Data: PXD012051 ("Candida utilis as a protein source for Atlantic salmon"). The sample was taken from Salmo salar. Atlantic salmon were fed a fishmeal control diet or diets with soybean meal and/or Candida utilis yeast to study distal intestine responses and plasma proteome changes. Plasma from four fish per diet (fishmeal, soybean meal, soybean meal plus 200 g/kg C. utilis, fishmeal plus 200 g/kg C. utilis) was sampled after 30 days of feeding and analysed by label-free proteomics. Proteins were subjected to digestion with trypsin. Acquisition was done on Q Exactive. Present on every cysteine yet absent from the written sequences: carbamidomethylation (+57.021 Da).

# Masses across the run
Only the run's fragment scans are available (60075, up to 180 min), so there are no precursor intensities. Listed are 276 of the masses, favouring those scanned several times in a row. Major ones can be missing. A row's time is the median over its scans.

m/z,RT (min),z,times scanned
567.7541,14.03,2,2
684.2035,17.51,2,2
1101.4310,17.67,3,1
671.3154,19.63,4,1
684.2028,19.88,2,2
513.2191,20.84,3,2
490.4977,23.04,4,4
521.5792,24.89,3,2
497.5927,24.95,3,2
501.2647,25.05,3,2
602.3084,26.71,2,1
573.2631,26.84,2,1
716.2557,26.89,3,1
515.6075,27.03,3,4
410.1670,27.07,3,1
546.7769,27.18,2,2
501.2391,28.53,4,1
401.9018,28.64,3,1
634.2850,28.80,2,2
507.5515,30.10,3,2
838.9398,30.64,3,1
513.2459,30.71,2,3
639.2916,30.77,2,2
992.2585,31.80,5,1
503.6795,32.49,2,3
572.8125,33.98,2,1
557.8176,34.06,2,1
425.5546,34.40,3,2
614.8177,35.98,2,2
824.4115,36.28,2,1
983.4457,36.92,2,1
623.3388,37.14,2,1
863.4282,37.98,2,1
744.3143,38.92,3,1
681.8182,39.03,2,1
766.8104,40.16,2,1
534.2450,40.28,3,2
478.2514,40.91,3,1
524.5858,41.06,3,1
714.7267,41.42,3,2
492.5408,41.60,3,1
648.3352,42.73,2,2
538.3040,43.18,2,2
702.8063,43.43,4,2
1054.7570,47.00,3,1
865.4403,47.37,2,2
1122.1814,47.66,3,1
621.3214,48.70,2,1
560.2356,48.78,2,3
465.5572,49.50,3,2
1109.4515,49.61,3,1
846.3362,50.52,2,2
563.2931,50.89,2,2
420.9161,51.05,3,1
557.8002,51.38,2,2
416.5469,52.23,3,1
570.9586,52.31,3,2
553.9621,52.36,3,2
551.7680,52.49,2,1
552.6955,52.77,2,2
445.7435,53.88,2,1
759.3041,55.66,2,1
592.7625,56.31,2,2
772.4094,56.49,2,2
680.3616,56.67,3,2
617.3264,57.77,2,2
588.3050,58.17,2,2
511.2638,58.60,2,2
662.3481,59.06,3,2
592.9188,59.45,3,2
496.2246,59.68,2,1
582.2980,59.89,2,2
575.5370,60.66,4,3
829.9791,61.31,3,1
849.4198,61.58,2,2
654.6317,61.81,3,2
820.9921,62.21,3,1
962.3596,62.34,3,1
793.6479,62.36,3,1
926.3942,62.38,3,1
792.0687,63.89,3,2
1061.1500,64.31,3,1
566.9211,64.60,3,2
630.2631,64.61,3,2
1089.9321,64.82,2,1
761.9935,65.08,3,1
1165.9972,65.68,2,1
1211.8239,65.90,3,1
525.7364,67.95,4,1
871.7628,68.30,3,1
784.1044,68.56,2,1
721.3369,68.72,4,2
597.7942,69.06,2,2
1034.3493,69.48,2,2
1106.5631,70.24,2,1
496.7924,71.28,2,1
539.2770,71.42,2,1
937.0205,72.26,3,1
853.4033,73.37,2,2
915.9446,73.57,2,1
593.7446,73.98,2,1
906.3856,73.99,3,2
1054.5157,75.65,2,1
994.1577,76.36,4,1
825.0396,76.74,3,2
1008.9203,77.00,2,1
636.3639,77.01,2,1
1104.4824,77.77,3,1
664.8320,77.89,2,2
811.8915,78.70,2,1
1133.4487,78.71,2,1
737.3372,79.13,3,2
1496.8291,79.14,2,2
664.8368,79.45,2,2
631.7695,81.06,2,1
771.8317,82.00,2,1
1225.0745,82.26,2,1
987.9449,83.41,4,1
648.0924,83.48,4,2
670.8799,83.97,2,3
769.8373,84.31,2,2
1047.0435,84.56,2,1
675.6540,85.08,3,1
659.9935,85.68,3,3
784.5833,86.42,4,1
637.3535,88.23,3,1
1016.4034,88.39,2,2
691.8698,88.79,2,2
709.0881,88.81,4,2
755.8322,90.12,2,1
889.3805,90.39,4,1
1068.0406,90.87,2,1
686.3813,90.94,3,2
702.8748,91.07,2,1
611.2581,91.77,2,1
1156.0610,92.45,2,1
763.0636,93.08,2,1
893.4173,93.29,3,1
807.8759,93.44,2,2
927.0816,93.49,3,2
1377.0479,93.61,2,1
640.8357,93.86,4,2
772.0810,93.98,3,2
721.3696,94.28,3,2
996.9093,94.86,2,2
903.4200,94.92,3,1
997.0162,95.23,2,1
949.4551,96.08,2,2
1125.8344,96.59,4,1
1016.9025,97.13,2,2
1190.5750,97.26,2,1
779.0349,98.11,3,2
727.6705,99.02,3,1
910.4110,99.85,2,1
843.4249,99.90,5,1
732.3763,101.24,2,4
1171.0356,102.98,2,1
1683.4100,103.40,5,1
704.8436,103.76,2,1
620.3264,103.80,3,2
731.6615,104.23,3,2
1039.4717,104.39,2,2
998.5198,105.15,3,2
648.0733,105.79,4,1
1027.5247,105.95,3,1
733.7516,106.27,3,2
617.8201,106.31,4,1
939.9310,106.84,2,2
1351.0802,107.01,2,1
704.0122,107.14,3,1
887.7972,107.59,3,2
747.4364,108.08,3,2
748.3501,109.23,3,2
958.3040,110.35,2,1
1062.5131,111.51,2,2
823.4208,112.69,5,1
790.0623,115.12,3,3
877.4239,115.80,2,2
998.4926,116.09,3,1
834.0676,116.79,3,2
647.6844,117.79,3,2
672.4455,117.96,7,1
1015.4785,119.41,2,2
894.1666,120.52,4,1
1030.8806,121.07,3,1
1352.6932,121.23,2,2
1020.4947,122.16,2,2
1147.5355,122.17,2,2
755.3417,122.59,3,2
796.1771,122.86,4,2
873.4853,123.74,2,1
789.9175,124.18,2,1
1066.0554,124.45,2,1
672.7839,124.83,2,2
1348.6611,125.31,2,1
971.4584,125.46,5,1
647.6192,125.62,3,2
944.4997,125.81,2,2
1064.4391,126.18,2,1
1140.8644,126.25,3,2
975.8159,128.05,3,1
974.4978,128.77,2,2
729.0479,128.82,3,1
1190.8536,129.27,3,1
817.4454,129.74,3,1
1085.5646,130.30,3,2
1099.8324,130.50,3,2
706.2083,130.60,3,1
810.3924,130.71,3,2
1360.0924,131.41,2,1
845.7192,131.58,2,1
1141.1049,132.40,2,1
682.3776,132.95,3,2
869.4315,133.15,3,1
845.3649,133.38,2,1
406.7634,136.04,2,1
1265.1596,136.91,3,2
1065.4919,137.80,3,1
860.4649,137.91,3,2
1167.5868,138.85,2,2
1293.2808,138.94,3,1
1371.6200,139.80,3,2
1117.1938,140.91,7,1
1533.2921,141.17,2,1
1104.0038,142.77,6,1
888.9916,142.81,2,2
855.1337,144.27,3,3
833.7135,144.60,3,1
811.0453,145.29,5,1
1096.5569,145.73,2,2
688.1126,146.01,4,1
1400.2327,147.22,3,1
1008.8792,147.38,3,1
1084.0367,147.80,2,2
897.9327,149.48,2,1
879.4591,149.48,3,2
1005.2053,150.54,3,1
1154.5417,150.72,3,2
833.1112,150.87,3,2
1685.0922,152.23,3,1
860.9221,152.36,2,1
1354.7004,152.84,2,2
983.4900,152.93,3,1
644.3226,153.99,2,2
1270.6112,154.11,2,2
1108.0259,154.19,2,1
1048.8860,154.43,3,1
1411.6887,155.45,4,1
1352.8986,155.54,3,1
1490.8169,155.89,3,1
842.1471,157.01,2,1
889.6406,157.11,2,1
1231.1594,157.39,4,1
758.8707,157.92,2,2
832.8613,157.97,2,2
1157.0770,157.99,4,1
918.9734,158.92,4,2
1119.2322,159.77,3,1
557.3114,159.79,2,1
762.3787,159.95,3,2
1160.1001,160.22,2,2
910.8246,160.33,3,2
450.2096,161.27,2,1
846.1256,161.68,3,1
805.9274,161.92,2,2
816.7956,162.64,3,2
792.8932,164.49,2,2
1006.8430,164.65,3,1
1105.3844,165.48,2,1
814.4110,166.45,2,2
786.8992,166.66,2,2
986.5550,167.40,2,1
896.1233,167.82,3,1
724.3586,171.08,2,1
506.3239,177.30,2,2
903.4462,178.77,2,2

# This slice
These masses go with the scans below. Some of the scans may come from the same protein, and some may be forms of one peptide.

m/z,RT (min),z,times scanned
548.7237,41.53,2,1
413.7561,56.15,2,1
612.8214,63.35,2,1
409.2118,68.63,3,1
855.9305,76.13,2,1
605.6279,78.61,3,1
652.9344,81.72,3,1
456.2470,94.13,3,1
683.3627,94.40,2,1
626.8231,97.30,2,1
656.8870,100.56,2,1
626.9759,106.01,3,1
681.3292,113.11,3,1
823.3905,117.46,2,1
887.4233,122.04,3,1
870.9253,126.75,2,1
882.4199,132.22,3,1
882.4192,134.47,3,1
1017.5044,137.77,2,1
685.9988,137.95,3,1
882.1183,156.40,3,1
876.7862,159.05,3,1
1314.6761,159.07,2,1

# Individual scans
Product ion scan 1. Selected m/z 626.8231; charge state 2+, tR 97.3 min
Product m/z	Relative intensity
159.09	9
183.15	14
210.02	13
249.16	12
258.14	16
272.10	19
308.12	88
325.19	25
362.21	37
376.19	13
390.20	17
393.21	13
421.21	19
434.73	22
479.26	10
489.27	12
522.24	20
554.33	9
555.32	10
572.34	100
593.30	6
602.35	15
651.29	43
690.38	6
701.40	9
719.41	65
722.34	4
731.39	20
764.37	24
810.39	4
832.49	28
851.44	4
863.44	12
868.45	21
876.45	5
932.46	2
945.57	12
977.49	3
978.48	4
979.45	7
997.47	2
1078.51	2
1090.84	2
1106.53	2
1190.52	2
ID: (+27.99)-GWLHELVNEK
Est. probability: 0.85
Next best: other 0.15
From: C type lectin receptor B isoform X1 (LOC100136447, A0ABM3ERE1)
Explained peaks: {"159.09": "imm W", "258.14": "y2-18", "272.10": "b2", "390.20": "y3", "434.73": "y7(2+)", "479.26": "internal HELV", "489.27": "y4", "522.24": "b4", "602.35": "y5", "651.29": "b5", "731.39": "y6", "764.37": "b6", "863.44": "b7", "868.45": "y7", "977.49": "b8", "1106.53": "b9"}

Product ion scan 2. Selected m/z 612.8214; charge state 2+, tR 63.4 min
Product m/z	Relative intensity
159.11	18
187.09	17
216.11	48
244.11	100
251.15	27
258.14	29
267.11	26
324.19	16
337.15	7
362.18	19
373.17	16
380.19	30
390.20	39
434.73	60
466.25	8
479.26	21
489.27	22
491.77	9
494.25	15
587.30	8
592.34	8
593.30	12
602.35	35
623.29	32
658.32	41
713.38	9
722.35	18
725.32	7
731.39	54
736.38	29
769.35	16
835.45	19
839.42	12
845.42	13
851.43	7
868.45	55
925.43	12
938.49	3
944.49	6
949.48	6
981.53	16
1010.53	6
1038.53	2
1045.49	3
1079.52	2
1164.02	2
Relative to scan 1, this peptide measures about 28.00 Da lighter. The peaks in common include that scan's y3, y4, y5, y6, y7 and y7(2+). Moved by the same mass: that scan's b4 to 494.25, b5 to 623.29, b6 to 736.38, b7 to 835.45, b8 to 949.48.
ID: GWLHELVNEK
Est. probability: 0.99
From: C type lectin receptor B isoform X1 (LOC100136447, A0ABM3ERE1)
Explained peaks: {"216.11": "a2", "244.11": "b2", "251.15": "internal LH", "258.14": "y2-18", "267.11": "internal HE", "362.18": "internal LHE-18", "373.17": "y3-17", "380.19": "internal LHE", "390.20": "y3", "434.73": "y7(2+)", "466.25": "a4", "479.26": "internal HELV", "489.27": "y4", "494.25": "b4", "602.35": "y5", "623.29": "b5", "713.38": "y6-18", "731.39": "y6", "736.38": "b6", "835.45": "b7", "851.43": "y7-17", "868.45": "y7", "949.48": "b8", "981.53": "y8"}

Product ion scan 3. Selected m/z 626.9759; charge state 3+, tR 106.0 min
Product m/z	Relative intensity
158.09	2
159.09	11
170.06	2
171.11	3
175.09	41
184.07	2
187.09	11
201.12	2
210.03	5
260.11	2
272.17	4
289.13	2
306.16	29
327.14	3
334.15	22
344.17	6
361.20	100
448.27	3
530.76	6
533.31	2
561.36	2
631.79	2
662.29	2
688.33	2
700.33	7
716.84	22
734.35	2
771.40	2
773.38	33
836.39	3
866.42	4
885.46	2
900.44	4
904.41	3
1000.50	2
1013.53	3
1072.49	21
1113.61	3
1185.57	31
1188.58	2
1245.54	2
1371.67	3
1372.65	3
ID: FWIGLSDRELEGDWR
Est. probability: 0.99
From: C type lectin receptor B isoform X1 (LOC100136447, A0ABM3ERE1)
Explained peaks: {"158.09": "y1-17", "159.09": "imm W", "171.11": "internal IG", "201.12": "internal LS", "306.16": "a2", "334.15": "b2", "344.17": "y2-17", "361.20": "y2", "530.76": "y8(2+)", "631.79": "y10(2+)", "662.29": "y5", "688.33": "y11(2+)", "716.84": "y12(2+)", "773.38": "y13(2+)", "866.42": "y14(2+)", "904.41": "y7", "1245.54": "y10-17"}

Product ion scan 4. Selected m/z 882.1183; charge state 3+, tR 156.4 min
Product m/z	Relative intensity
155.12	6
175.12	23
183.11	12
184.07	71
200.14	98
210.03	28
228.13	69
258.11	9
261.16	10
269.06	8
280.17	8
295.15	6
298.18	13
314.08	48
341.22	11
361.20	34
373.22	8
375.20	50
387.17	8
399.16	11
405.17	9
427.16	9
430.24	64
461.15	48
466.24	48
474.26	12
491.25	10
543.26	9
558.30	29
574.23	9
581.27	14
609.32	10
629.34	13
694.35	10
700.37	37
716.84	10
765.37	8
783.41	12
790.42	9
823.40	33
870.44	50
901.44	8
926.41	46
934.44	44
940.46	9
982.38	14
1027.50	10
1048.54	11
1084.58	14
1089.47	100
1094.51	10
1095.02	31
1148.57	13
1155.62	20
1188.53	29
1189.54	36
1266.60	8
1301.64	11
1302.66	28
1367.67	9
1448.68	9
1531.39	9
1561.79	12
ID: NIFFSPLSISTAFATLSM(+15.99)AAQGPTR
Est. probability: 0.90
From: Protein Z-dependent protease inhibitor (serpina10b, A0A1S3SPJ9)
Explained peaks: {"175.12": "y1", "200.14": "a2", "228.13": "b2", "280.17": "internal SPL-18", "298.18": "internal SPL", "373.22": "y3", "375.20": "b3", "430.24": "y4", "558.30": "y5", "629.34": "y6", "700.37": "y7", "783.41": "y8-64", "870.44": "y9-64", "934.44": "y9", "1084.58": "y11-64", "1148.57": "y11", "1561.79": "y16-64"}

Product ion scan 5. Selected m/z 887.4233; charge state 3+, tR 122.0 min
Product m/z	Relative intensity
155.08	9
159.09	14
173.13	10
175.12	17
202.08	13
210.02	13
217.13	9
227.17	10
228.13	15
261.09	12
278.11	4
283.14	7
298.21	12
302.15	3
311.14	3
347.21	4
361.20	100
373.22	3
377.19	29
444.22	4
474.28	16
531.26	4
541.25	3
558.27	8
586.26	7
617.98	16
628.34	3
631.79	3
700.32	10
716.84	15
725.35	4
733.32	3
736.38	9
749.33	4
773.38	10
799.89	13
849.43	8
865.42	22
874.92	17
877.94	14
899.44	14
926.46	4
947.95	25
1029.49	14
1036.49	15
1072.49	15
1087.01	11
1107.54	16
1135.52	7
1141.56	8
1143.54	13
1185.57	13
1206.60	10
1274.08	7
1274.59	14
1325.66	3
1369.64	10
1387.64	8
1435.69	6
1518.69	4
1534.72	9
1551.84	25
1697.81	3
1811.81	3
ID: IGGFNNYFW(+15.99)IGLSDRELEGDWR
Est. probability: 0.40
Next best: other 0.60
From: C type lectin receptor B isoform X1 (LOC100136447, A0ABM3ERE1), if the peptide is right
Explained peaks: {"159.09": "imm W", "175.12": "y1", "228.13": "b3", "361.20": "y2", "586.26": "b6-17", "631.79": "y10(2+)", "716.84": "y12(2+)", "749.33": "b7-17", "773.38": "y13(2+)", "865.42": "y14-18(2+)", "947.95": "y15(2+)", "1029.49": "y16(2+)", "1143.54": "y18(2+)", "1274.08": "y21(2+)", "1274.59": "y21(2+) 13C"}

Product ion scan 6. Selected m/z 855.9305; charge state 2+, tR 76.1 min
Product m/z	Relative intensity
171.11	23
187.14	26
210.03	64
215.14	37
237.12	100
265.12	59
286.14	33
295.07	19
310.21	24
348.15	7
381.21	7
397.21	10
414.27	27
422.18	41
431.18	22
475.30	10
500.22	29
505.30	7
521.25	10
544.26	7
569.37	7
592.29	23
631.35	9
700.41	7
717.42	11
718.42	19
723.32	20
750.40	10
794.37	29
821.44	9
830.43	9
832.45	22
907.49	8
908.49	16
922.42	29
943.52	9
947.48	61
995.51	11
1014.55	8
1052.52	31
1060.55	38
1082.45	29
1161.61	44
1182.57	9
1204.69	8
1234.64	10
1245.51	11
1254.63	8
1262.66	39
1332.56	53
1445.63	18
ID: GLDYTTIDDEITAKR
Est. probability: 0.99
From: Protein Z-dependent protease inhibitor (serpina10b, A0A1S3SPJ9)
Explained peaks: {"171.11": "b2", "286.14": "b3", "414.27": "internal ITAK", "475.30": "y4", "700.41": "y6-17", "717.42": "y6", "832.45": "y7", "947.48": "y8", "1060.55": "y9", "1161.61": "y10", "1262.66": "y11"}
Further peaks fit a co-eluting peptide: TYLSYCQAMAVSCR/2 at m/z 855.38, with b2 265.12, y3 422.18, y4 521.25, y5 592.29, y7 794.37, y8 922.42, y9 1082.45, y10 1245.51, y11 1332.56, y12 1445.63

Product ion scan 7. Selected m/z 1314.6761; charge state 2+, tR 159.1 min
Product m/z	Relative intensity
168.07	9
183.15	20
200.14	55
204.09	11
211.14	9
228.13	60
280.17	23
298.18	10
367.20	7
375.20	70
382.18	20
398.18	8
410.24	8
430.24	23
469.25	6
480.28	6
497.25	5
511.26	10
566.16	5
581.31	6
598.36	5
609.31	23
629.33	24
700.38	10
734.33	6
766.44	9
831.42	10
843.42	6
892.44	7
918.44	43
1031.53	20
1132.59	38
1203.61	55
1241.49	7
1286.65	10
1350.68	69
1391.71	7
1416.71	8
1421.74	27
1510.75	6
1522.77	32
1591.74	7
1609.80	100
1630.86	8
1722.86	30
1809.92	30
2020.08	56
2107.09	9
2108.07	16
Against scan 4, this peptide measures about 16.00 Da lighter. The peaks in common include scan 4's b2, b3, y4, y6 and y7. Shifted by that mass: scan 4's y9 to 918.44, y11 to 1132.59.
ID: NIFFSPLSISTAFATLSMAAQGPTR
Est. probability: 0.99
From: Protein Z-dependent protease inhibitor (serpina10b, A0A1S3SPJ9)
Explained peaks: {"183.15": "internal PL-28", "200.14": "a2", "211.14": "internal PL", "228.13": "b2", "280.17": "internal SPL-18", "298.18": "internal SPL", "375.20": "b3", "382.18": "internal FFS", "430.24": "y4", "581.31": "a5", "609.31": "b5", "629.33": "y6", "700.38": "y7", "831.42": "y8", "918.44": "y9", "1031.53": "y10", "1132.59": "y11", "1203.61": "y12", "1350.68": "y13", "1421.74": "y14", "1522.77": "y15", "1609.80": "y16", "1722.86": "y17", "1809.92": "y18", "2020.08": "y20", "2107.09": "y21"}

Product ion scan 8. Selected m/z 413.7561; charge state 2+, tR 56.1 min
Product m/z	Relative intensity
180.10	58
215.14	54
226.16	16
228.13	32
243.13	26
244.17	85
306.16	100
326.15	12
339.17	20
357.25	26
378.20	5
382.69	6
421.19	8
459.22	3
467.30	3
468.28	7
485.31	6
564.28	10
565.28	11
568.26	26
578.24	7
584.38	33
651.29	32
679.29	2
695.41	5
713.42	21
ID: LEVQLPK
Est. probability: 0.99
From: Protein Z-dependent protease inhibitor (serpina10b, A0A1S3SPJ9)
Explained peaks: {"215.14": "a2", "226.16": "y2-18", "228.13": "internal VQ", "243.13": "b2", "244.17": "y2", "357.25": "y3", "467.30": "y4-18", "468.28": "y4-17", "485.31": "y4", "584.38": "y5", "695.41": "y6-18", "713.42": "y6"}

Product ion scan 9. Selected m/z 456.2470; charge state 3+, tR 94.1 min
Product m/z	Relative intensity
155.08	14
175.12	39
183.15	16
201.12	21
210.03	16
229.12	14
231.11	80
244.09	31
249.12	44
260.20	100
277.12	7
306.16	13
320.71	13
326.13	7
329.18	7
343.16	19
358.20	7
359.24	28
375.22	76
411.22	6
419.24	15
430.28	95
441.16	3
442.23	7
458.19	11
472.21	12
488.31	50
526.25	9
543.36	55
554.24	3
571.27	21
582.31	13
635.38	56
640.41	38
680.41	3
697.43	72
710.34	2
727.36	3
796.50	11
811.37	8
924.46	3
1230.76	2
ID: ASVALINDYIMR picked at isotope +1
Est. probability: 0.90
From: Protein Z-dependent protease inhibitor (serpina10b, A0A1S3SPJ9)
Explained peaks: {"175.12": "y1", "306.16": "y2", "329.18": "b4", "419.24": "y3", "582.31": "y4", "811.37": "y6", "924.46": "y7"}

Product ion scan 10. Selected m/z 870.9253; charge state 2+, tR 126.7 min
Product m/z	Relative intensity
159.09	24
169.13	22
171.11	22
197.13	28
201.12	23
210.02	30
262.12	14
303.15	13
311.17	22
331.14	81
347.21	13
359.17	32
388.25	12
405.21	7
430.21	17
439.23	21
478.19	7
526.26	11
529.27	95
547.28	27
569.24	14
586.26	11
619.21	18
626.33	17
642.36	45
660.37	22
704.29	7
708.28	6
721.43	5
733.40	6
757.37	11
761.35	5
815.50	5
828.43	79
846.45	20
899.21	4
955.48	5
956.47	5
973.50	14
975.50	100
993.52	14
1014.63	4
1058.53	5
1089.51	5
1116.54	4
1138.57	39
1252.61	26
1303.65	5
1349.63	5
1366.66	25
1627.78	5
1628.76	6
ID: not identified

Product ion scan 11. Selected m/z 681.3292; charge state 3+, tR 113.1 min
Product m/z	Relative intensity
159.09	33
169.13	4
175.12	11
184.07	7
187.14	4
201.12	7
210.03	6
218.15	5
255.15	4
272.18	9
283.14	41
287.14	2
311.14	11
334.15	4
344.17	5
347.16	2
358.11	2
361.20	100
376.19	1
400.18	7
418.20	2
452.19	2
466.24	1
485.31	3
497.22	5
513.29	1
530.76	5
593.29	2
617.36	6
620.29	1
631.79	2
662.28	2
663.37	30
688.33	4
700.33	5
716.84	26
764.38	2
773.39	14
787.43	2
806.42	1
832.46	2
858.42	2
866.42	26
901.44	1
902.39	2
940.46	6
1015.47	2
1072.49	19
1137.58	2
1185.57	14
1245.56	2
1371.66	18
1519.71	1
Compared with scan 3, the neutral mass is about 163.06 Da heavier. Recurring here: that scan's y2, y5, y8(2+), y10(2+), y11(2+), y12(2+), y13(2+) and y14(2+). Moved by the same mass: scan 3's b2 to 497.22 (b3 here).
ID: YFWIGLSDRELEGDWR
Est. probability: 0.99
From: C type lectin receptor B isoform X1 (LOC100136447, A0ABM3ERE1)
Explained peaks: {"159.09": "imm W", "175.12": "y1", "201.12": "internal LS", "283.14": "a2", "311.14": "b2", "334.15": "internal FW", "344.17": "y2-17", "361.20": "y2", "497.22": "b3", "530.76": "y8(2+)", "631.79": "y10(2+)", "662.28": "y5", "688.33": "y11(2+)", "716.84": "y12(2+)", "764.38": "y13-18(2+)", "773.39": "y13(2+)", "866.42": "y14(2+)"}

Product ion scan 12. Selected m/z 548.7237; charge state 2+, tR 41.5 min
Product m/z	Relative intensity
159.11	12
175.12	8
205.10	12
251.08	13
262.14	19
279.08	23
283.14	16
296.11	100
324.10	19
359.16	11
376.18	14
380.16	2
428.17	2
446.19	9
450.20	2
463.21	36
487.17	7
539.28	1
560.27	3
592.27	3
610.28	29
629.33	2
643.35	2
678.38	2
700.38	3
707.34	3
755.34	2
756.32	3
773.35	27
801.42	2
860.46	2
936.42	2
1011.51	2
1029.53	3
ID: CYYFSNDK
Est. probability: 0.99
From: C type lectin receptor B isoform X1 (LOC100136447, A0ABM3ERE1)
Explained peaks: {"262.14": "y2", "296.11": "a2", "324.10": "b2", "359.16": "y3-17", "376.18": "y3", "446.19": "y4-17", "463.21": "y4", "487.17": "b3", "592.27": "y5-18", "610.28": "y5", "755.34": "y6-18", "756.32": "y6-17", "773.35": "y6", "936.42": "y7"}

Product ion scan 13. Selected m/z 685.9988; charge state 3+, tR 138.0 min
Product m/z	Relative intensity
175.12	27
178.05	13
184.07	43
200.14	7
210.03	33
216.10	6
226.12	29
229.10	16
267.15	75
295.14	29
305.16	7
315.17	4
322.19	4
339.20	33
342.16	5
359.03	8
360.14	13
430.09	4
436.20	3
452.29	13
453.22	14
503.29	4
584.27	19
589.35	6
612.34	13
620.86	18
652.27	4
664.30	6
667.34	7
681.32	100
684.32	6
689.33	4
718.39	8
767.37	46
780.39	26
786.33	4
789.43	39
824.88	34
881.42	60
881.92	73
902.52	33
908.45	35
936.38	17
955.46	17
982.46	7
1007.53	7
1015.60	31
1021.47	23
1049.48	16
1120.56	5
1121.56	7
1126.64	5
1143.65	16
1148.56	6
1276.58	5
ID: FFIDNYNIVQVPMMFR, carrying a sodium ion in place of a proton (+21.982 Da) at an undetermined site
Est. probability: 0.90
From: Protein Z-dependent protease inhibitor (serpina10b, A0A1S3SPJ9)
Explained peaks: {"175.12": "y1", "229.10": "internal PM", "267.15": "a2", "295.14": "b2", "305.16": "y2-17", "322.19": "y2", "360.14": "internal PMM", "436.20": "y3-17", "453.22": "y3", "584.27": "y4", "664.30": "y5-17", "681.32": "y5", "780.39": "y6", "824.88": "y13(2+)", "881.42": "y14(2+)", "881.92": "y14(2+) 13C", "908.45": "y7", "936.38": "b7", "1007.53": "y8", "1021.47": "a8", "1049.48": "b8", "1148.56": "b9", "1276.58": "b10"}

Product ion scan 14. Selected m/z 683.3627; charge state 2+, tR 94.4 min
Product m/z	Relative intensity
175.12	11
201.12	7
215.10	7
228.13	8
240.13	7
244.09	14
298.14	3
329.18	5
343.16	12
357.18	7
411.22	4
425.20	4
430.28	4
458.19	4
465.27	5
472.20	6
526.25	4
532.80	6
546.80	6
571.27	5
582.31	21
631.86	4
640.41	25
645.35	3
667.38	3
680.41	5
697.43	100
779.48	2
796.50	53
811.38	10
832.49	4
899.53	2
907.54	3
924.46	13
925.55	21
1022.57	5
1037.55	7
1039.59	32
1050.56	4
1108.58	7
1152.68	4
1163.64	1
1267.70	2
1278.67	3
ID: ASVALINDYIMR
Est. probability: 0.99
From: Protein Z-dependent protease inhibitor (serpina10b, A0A1S3SPJ9)
Explained peaks: {"175.12": "y1", "240.13": "b3-18", "329.18": "b4", "811.38": "y6", "924.46": "y7", "1037.55": "y8", "1108.58": "y9"}
Further peaks fit a co-eluting peptide: VDINEVGPLALAR/2 at m/z 683.89, with b2 215.10, y4 430.28, b5 571.27, y6 640.41, y7 697.43, y8 796.50, y10 1039.59, y11 1152.68, y12 1267.70

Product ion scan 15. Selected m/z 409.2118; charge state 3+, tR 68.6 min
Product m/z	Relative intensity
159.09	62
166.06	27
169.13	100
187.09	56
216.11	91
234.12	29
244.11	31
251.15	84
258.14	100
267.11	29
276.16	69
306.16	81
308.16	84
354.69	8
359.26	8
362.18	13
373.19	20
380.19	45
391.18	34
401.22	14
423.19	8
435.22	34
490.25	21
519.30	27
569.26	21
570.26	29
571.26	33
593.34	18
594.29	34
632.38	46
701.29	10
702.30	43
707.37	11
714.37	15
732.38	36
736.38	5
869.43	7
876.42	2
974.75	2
Relative to scan 2, this peptide measures about 0.99 Da heavier. Recurring here: that scan's b2 and b6. Shifted by that mass, divided by the ion's charge: scan 2's y3 to 391.18, y4 to 490.25, y6 to 732.38, y7 to 869.43, y7(2+) to 435.22.
ID: GWLHELVN(+0.98)EK
Est. probability: 0.99
From: C type lectin receptor B isoform X1 (LOC100136447, A0ABM3ERE1)
Explained peaks: {"159.09": "imm W", "187.09": "y3-18(2+)", "216.11": "a2", "244.11": "b2", "251.15": "internal LH", "258.14": "y2-18", "267.11": "internal HE", "276.16": "y2", "362.18": "internal LHE-18", "380.19": "internal LHE", "391.18": "y3", "435.22": "y7(2+)", "490.25": "y4", "714.37": "y6-18", "732.38": "y6", "736.38": "b6", "869.43": "y7"}

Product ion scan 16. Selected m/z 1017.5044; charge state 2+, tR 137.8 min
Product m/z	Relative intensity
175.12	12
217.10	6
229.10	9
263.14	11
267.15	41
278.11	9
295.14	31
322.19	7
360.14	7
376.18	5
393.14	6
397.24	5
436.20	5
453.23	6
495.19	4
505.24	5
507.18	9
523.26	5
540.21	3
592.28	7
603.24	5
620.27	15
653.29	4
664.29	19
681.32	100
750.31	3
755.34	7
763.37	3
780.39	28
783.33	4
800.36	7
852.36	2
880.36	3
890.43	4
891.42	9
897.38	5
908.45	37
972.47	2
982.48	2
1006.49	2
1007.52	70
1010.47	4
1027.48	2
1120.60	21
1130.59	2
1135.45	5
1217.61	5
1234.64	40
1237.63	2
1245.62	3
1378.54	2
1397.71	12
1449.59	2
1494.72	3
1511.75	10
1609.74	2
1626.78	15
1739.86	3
Compared with scan 13, the neutral mass is about 21.98 Da lighter. The peaks in common include scan 13's b2, y1, y2, y3, y5, y6, y7 and y8. Shifted by that mass: scan 13's b8 to 1027.48.
ID: FFIDNYNIVQVPMMFR
Est. probability: 0.99
From: Protein Z-dependent protease inhibitor (serpina10b, A0A1S3SPJ9)
Explained peaks: {"175.12": "y1", "229.10": "internal PM", "267.15": "a2", "278.11": "internal NY", "295.14": "b2", "322.19": "y2", "360.14": "internal PMM", "376.18": "internal FID", "393.14": "internal DNY", "436.20": "y3-17", "453.23": "y3", "505.24": "b4-18", "507.18": "internal DNYN", "523.26": "b4", "620.27": "b5-17", "664.29": "y5-17", "681.32": "y5", "763.37": "y6-17", "780.39": "y6", "783.33": "b6-17", "800.36": "b6", "891.42": "y7-17", "897.38": "b7-17", "908.45": "y7", "1007.52": "y8", "1027.48": "b8", "1120.60": "y9", "1217.61": "y10-17", "1234.64": "y10", "1397.71": "y11", "1494.72": "y12-17", "1511.75": "y12", "1609.74": "y13-17", "1626.78": "y13", "1739.86": "y14"}

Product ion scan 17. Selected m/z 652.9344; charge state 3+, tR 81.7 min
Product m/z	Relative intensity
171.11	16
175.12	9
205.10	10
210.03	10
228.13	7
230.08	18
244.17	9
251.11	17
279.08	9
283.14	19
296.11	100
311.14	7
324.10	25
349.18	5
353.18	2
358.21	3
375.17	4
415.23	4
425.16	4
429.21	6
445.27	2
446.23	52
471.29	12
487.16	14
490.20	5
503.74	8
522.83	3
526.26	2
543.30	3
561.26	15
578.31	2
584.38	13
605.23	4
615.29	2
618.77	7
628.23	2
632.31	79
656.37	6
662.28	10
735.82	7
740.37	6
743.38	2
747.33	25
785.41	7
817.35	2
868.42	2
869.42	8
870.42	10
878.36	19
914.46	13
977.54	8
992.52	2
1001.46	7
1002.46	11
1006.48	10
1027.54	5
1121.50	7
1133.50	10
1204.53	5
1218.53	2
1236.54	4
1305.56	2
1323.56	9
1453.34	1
Relative to scan 12, this peptide measures about 860.35 Da heavier. Recurring here: scan 12's b2 and b3. Moved by the same mass: that scan's y3 to 1236.54 (y10 here), y4 to 1323.56 (y11 here).
ID: CYYFSN(+0.98)DKMDWPSSR
Est. probability: 0.99
From: C type lectin receptor B isoform X1 (LOC100136447, A0ABM3ERE1)
Explained peaks: {"175.12": "y1", "283.14": "internal YF-28", "296.11": "a2", "311.14": "internal YF", "324.10": "b2", "349.18": "y3", "375.17": "internal DKM", "429.21": "y4-17", "446.23": "y4", "487.16": "b3", "490.20": "internal N(+0.98)DKM", "503.74": "y8(2+)", "561.26": "y9(2+)", "615.29": "y5-17", "618.77": "y10(2+)", "632.31": "y5", "662.28": "y11(2+)", "735.82": "y12(2+)", "817.35": "y13(2+)", "1006.48": "y8", "1121.50": "y9", "1218.53": "y10-18", "1236.54": "y10", "1305.56": "y11-18", "1323.56": "y11"}

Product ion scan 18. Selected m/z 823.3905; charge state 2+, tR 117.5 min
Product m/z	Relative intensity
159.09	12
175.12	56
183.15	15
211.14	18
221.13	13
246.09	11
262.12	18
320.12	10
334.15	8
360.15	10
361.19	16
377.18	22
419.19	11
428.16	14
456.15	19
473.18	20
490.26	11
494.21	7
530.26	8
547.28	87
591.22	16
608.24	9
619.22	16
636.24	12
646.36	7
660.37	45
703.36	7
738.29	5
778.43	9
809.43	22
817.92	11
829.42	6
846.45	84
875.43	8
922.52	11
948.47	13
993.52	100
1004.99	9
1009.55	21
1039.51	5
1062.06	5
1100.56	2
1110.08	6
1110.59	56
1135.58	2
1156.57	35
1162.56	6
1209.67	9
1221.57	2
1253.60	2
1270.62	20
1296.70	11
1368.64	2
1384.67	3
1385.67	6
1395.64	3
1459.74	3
ID: GGFNNYFWIGLSDR
Est. probability: 0.99
From: C type lectin receptor B isoform X1 (LOC100136447, A0ABM3ERE1)
Explained peaks: {"159.09": "imm W", "175.12": "y1", "262.12": "b3", "334.15": "internal FW", "360.15": "y3-17", "377.18": "y3", "473.18": "b5-17", "490.26": "y4", "530.26": "y5-17", "547.28": "y5", "636.24": "b6-17", "660.37": "y6", "829.42": "y7-17", "846.45": "y7", "993.52": "y8", "1156.57": "y9", "1253.60": "y10-17", "1270.62": "y10", "1384.67": "y11"}

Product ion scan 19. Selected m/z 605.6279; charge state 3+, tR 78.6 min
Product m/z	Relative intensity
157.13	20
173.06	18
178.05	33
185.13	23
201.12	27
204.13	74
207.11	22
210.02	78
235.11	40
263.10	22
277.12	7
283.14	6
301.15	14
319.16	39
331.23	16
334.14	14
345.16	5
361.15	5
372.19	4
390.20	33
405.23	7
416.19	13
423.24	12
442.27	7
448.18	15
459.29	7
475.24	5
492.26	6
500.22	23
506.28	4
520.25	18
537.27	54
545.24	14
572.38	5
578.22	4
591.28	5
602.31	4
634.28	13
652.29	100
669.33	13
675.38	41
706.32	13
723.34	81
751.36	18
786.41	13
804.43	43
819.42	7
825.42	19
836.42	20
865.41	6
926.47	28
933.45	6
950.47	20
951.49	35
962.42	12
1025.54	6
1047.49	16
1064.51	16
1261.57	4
ID: KFFNADINNVDFADGK
Est. probability: 0.99
From: Protein Z-dependent protease inhibitor (serpina10b, A0A1S3SPJ9)
Explained peaks: {"173.06": "internal DG", "204.13": "y2", "235.11": "internal DF-28", "263.10": "internal DF", "301.15": "y3-18", "319.16": "y3", "334.14": "internal DFA", "372.19": "y4-18", "390.20": "y4", "405.23": "b3-18", "423.24": "b3", "448.18": "internal FNAD", "520.25": "b4-17", "537.27": "y5", "634.28": "y6-18", "652.29": "y6", "706.32": "b6-17", "723.34": "b6", "751.36": "y7", "836.42": "b7", "865.41": "y8", "933.45": "b8-17", "950.47": "b8", "962.42": "y9-17", "1047.49": "b9-17", "1064.51": "b9", "1261.57": "b11-17"}

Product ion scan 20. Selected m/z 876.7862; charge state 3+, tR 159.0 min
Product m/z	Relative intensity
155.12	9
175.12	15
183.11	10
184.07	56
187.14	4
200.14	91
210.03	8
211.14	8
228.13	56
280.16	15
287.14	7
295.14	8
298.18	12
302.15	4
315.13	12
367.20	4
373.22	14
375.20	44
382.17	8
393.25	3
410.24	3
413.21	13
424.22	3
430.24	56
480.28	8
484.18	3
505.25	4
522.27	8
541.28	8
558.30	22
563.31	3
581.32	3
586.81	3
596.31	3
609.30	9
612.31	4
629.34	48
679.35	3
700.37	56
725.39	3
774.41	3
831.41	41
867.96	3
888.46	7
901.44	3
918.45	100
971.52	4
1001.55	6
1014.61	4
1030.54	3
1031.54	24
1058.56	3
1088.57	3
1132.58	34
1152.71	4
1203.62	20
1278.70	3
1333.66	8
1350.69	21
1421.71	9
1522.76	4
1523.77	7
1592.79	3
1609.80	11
Same neutral mass as scan 7, at another charge and at about the same time. The peaks in common include that scan's y9, y10, y11, y12, y13, y14, y15 and y16.
ID: NIFFSPLSISTAFATLSMAAQGPTR
Est. probability: 0.99
From: Protein Z-dependent protease inhibitor (serpina10b, A0A1S3SPJ9)
Explained peaks: {"175.12": "y1", "200.14": "a2", "211.14": "internal PL", "228.13": "b2", "280.16": "internal SPL-18", "295.14": "internal FF", "298.18": "internal SPL", "373.22": "y3", "375.20": "b3", "382.17": "internal FFS", "413.21": "y4-17", "430.24": "y4", "505.25": "b4-17", "522.27": "b4", "541.28": "y5-17", "558.30": "y5", "609.30": "b5", "612.31": "y6-17", "629.34": "y6", "700.37": "y7", "831.41": "y8", "888.46": "b8-18", "918.45": "y9", "1001.55": "b9-18", "1031.54": "y10", "1088.57": "b10-18", "1132.58": "y11", "1203.62": "y12", "1333.66": "y13-17", "1350.69": "y13", "1421.71": "y14", "1522.76": "y15", "1523.77": "y15 13C", "1592.79": "y16-17", "1609.80": "y16"}

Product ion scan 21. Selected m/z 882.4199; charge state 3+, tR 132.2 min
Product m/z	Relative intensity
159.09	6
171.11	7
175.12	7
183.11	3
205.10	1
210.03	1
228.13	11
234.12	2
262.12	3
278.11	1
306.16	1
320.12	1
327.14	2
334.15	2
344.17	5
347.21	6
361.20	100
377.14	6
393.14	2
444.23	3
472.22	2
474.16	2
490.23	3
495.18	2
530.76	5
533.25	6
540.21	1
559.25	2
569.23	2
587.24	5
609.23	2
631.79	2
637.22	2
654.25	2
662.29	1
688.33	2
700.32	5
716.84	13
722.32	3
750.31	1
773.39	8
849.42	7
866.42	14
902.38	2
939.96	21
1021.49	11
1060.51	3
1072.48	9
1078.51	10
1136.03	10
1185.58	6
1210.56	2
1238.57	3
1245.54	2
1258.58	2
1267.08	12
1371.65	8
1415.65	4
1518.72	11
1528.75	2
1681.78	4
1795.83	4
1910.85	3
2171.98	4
Relative to scan 11, the neutral mass is about 603.27 Da heavier. Recurring here: scan 11's y2, y5, y8(2+), y10(2+), y11(2+), y12(2+), y13(2+) and y14(2+).
ID: IGGFN(+0.98)NYFWIGLSDRELEGDWR
Est. probability: 0.98
From: C type lectin receptor B isoform X1 (LOC100136447, A0ABM3ERE1)
Explained peaks: {"159.09": "imm W", "171.11": "b2", "175.12": "y1", "205.10": "internal GF", "228.13": "b3", "262.12": "internal GGF", "278.11": "internal NY", "306.16": "internal FW-28", "320.12": "internal GFN(+0.98)", "334.15": "internal FW", "344.17": "y2-17", "361.20": "y2", "377.14": "internal FN(+0.98)N", "393.14": "internal N(+0.98)NY", "490.23": "b5", "530.76": "y8(2+)", "533.25": "y4", "540.21": "internal FN(+0.98)NY", "587.24": "b6-17", "631.79": "y10(2+)", "662.29": "y5", "688.33": "y11(2+)", "716.84": "y12(2+)", "750.31": "b7-17", "773.39": "y13(2+)", "866.42": "y14(2+)", "939.96": "y15(2+)", "1021.49": "y16(2+)", "1060.51": "y8", "1078.51": "y17(2+)", "1136.03": "y18(2+)", "1245.54": "y10-17", "1415.65": "y12-17", "1528.75": "y13-17"}

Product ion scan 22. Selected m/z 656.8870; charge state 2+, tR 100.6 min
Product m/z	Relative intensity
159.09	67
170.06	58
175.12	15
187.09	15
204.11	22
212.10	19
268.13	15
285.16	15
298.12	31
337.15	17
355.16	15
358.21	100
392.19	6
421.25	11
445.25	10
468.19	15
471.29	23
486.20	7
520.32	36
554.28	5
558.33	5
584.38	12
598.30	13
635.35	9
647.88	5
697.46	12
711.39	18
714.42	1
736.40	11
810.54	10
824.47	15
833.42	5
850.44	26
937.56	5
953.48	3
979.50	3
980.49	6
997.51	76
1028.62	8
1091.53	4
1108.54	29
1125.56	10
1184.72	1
ID: QGVSMLILLPNK
Est. probability: 0.99
From: Protein Z-dependent protease inhibitor (serpina10b, A0A1S3SPJ9)
Explained peaks: {"268.13": "b3-17", "285.16": "b3", "355.16": "b4-17", "358.21": "y3", "445.25": "internal SMLI", "471.29": "y4", "486.20": "b5-17", "584.38": "y5", "598.30": "b6-18", "647.88": "precursor-18(2+)", "697.46": "y6", "711.39": "b7-18", "810.54": "y7", "824.47": "b8-18", "937.56": "b9-18", "1028.62": "y9", "1184.72": "y11"}
Further peaks fit a co-eluting peptide: WQFNTDVVFR/2 at m/z 656.33, with y1 175.12, y3 421.25, y4 520.32, y5 635.35, y6 736.40, y7 850.44, y8 997.51

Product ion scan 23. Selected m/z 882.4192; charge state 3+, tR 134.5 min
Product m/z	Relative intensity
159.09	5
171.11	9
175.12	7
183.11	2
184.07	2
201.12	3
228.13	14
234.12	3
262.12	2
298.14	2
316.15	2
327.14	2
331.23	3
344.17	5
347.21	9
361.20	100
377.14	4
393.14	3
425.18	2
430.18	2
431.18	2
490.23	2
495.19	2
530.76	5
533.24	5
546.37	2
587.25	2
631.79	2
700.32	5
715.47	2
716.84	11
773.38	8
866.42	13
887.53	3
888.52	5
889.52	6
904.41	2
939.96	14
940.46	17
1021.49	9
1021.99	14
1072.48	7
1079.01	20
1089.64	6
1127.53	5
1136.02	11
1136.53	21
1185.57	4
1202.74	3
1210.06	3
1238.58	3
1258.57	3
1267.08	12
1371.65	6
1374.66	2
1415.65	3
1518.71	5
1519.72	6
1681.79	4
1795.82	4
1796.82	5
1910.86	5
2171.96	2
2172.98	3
ID: IGGFNN(+0.98)YFWIGLSDRELEGDWR
Est. probability: 0.25
Next best: IGGFN(+0.98)NYFWIGLSDRELEGDWR 0.15; other 0.60
The site of the modification is ambiguous.
From: C type lectin receptor B isoform X1 (LOC100136447, A0ABM3ERE1), if the peptide is right
Explained peaks, assuming the first: {"159.09": "imm W", "171.11": "b2", "175.12": "y1", "183.11": "internal LS-18", "201.12": "internal LS", "228.13": "b3", "234.12": "internal FN-28", "262.12": "internal FN", "298.14": "internal LSD-18", "316.15": "internal LSD", "344.17": "y2-17", "361.20": "y2", "377.14": "internal FNN(+0.98)", "393.14": "internal NN(+0.98)Y", "530.76": "y8(2+)", "533.24": "y4", "587.25": "b6-17", "631.79": "y10(2+)", "716.84": "y12(2+)", "773.38": "y13(2+)", "866.42": "y14(2+)", "904.41": "y7", "939.96": "y15(2+)", "940.46": "y15(2+) 13C", "1021.49": "y16(2+)", "1021.99": "y16(2+) 13C", "1079.01": "y17(2+)", "1136.02": "y18(2+)", "1136.53": "y18(2+) 13C", "1415.65": "y12-17"}

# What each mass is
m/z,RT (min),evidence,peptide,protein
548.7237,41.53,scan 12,CYYFSNDK,C type lectin receptor B isoform X1 (A0ABM3ERE1)
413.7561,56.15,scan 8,LEVQLPK,serpina10b
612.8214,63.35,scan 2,GWLHELVNEK,C type lectin receptor B isoform X1 (A0ABM3ERE1)
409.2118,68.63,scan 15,GWLHELVN(+0.98)EK,C type lectin receptor B isoform X1 (A0ABM3ERE1)
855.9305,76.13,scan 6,GLDYTTIDDEITAKR,serpina10b
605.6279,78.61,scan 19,KFFNADINNVDFADGK,serpina10b
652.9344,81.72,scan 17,CYYFSN(+0.98)DKMDWPSSR,C type lectin receptor B isoform X1 (A0ABM3ERE1)
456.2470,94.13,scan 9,ASVALINDYIMR picked at isotope +1,serpina10b
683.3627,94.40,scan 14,ASVALINDYIMR,serpina10b
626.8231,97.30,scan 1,(+27.99)-GWLHELVNEK,C type lectin receptor B isoform X1 (A0ABM3ERE1)
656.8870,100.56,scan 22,QGVSMLILLPNK,serpina10b
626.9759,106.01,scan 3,FWIGLSDRELEGDWR,C type lectin receptor B isoform X1 (A0ABM3ERE1)
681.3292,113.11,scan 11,YFWIGLSDRELEGDWR,C type lectin receptor B isoform X1 (A0ABM3ERE1)
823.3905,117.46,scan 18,GGFNNYFWIGLSDR,C type lectin receptor B isoform X1 (A0ABM3ERE1)
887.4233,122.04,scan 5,IGGFNNYFW(+15.99)IGLSDRELEGDWR (only a guess),"C type lectin receptor B isoform X1 (A0ABM3ERE1), if the peptide is right"
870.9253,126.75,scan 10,not assigned,-
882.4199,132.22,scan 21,IGGFN(+0.98)NYFWIGLSDRELEGDWR,C type lectin receptor B isoform X1 (A0ABM3ERE1)
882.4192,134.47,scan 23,IGGFNN(+0.98)YFWIGLSDRELEGDWR (only a guess),"C type lectin receptor B isoform X1 (A0ABM3ERE1), if the peptide is right"
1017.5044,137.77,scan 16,FFIDNYNIVQVPMMFR,serpina10b
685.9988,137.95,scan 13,"FFIDNYNIVQVPMMFR plus a sodium ion in place of a proton (+21.982 Da), site not determined",serpina10b
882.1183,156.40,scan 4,NIFFSPLSISTAFATLSM(+15.99)AAQGPTR,serpina10b
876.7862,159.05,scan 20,NIFFSPLSISTAFATLSMAAQGPTR,serpina10b
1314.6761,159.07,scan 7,NIFFSPLSISTAFATLSMAAQGPTR,serpina10b

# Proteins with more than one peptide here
- Scans 1, 2, 3, 11, 12, 15, 17, 18 and 21: 7 peptides of C type lectin receptor B isoform X1 (LOC100136447, A0ABM3ERE1). These scans cover residues 116-140 and 169-190 of its 255 residues. Scans 5 and 23 may belong here too.
- Scans 4, 6, 7, 8, 9, 13, 14, 16, 19, 20 and 22: 7 peptides of Protein Z-dependent protease inhibitor (serpina10b, A0A1S3SPJ9). These scans cover residues 54-78, 142-169, 214-229, 253-279 and 292-298 of its 402 residues.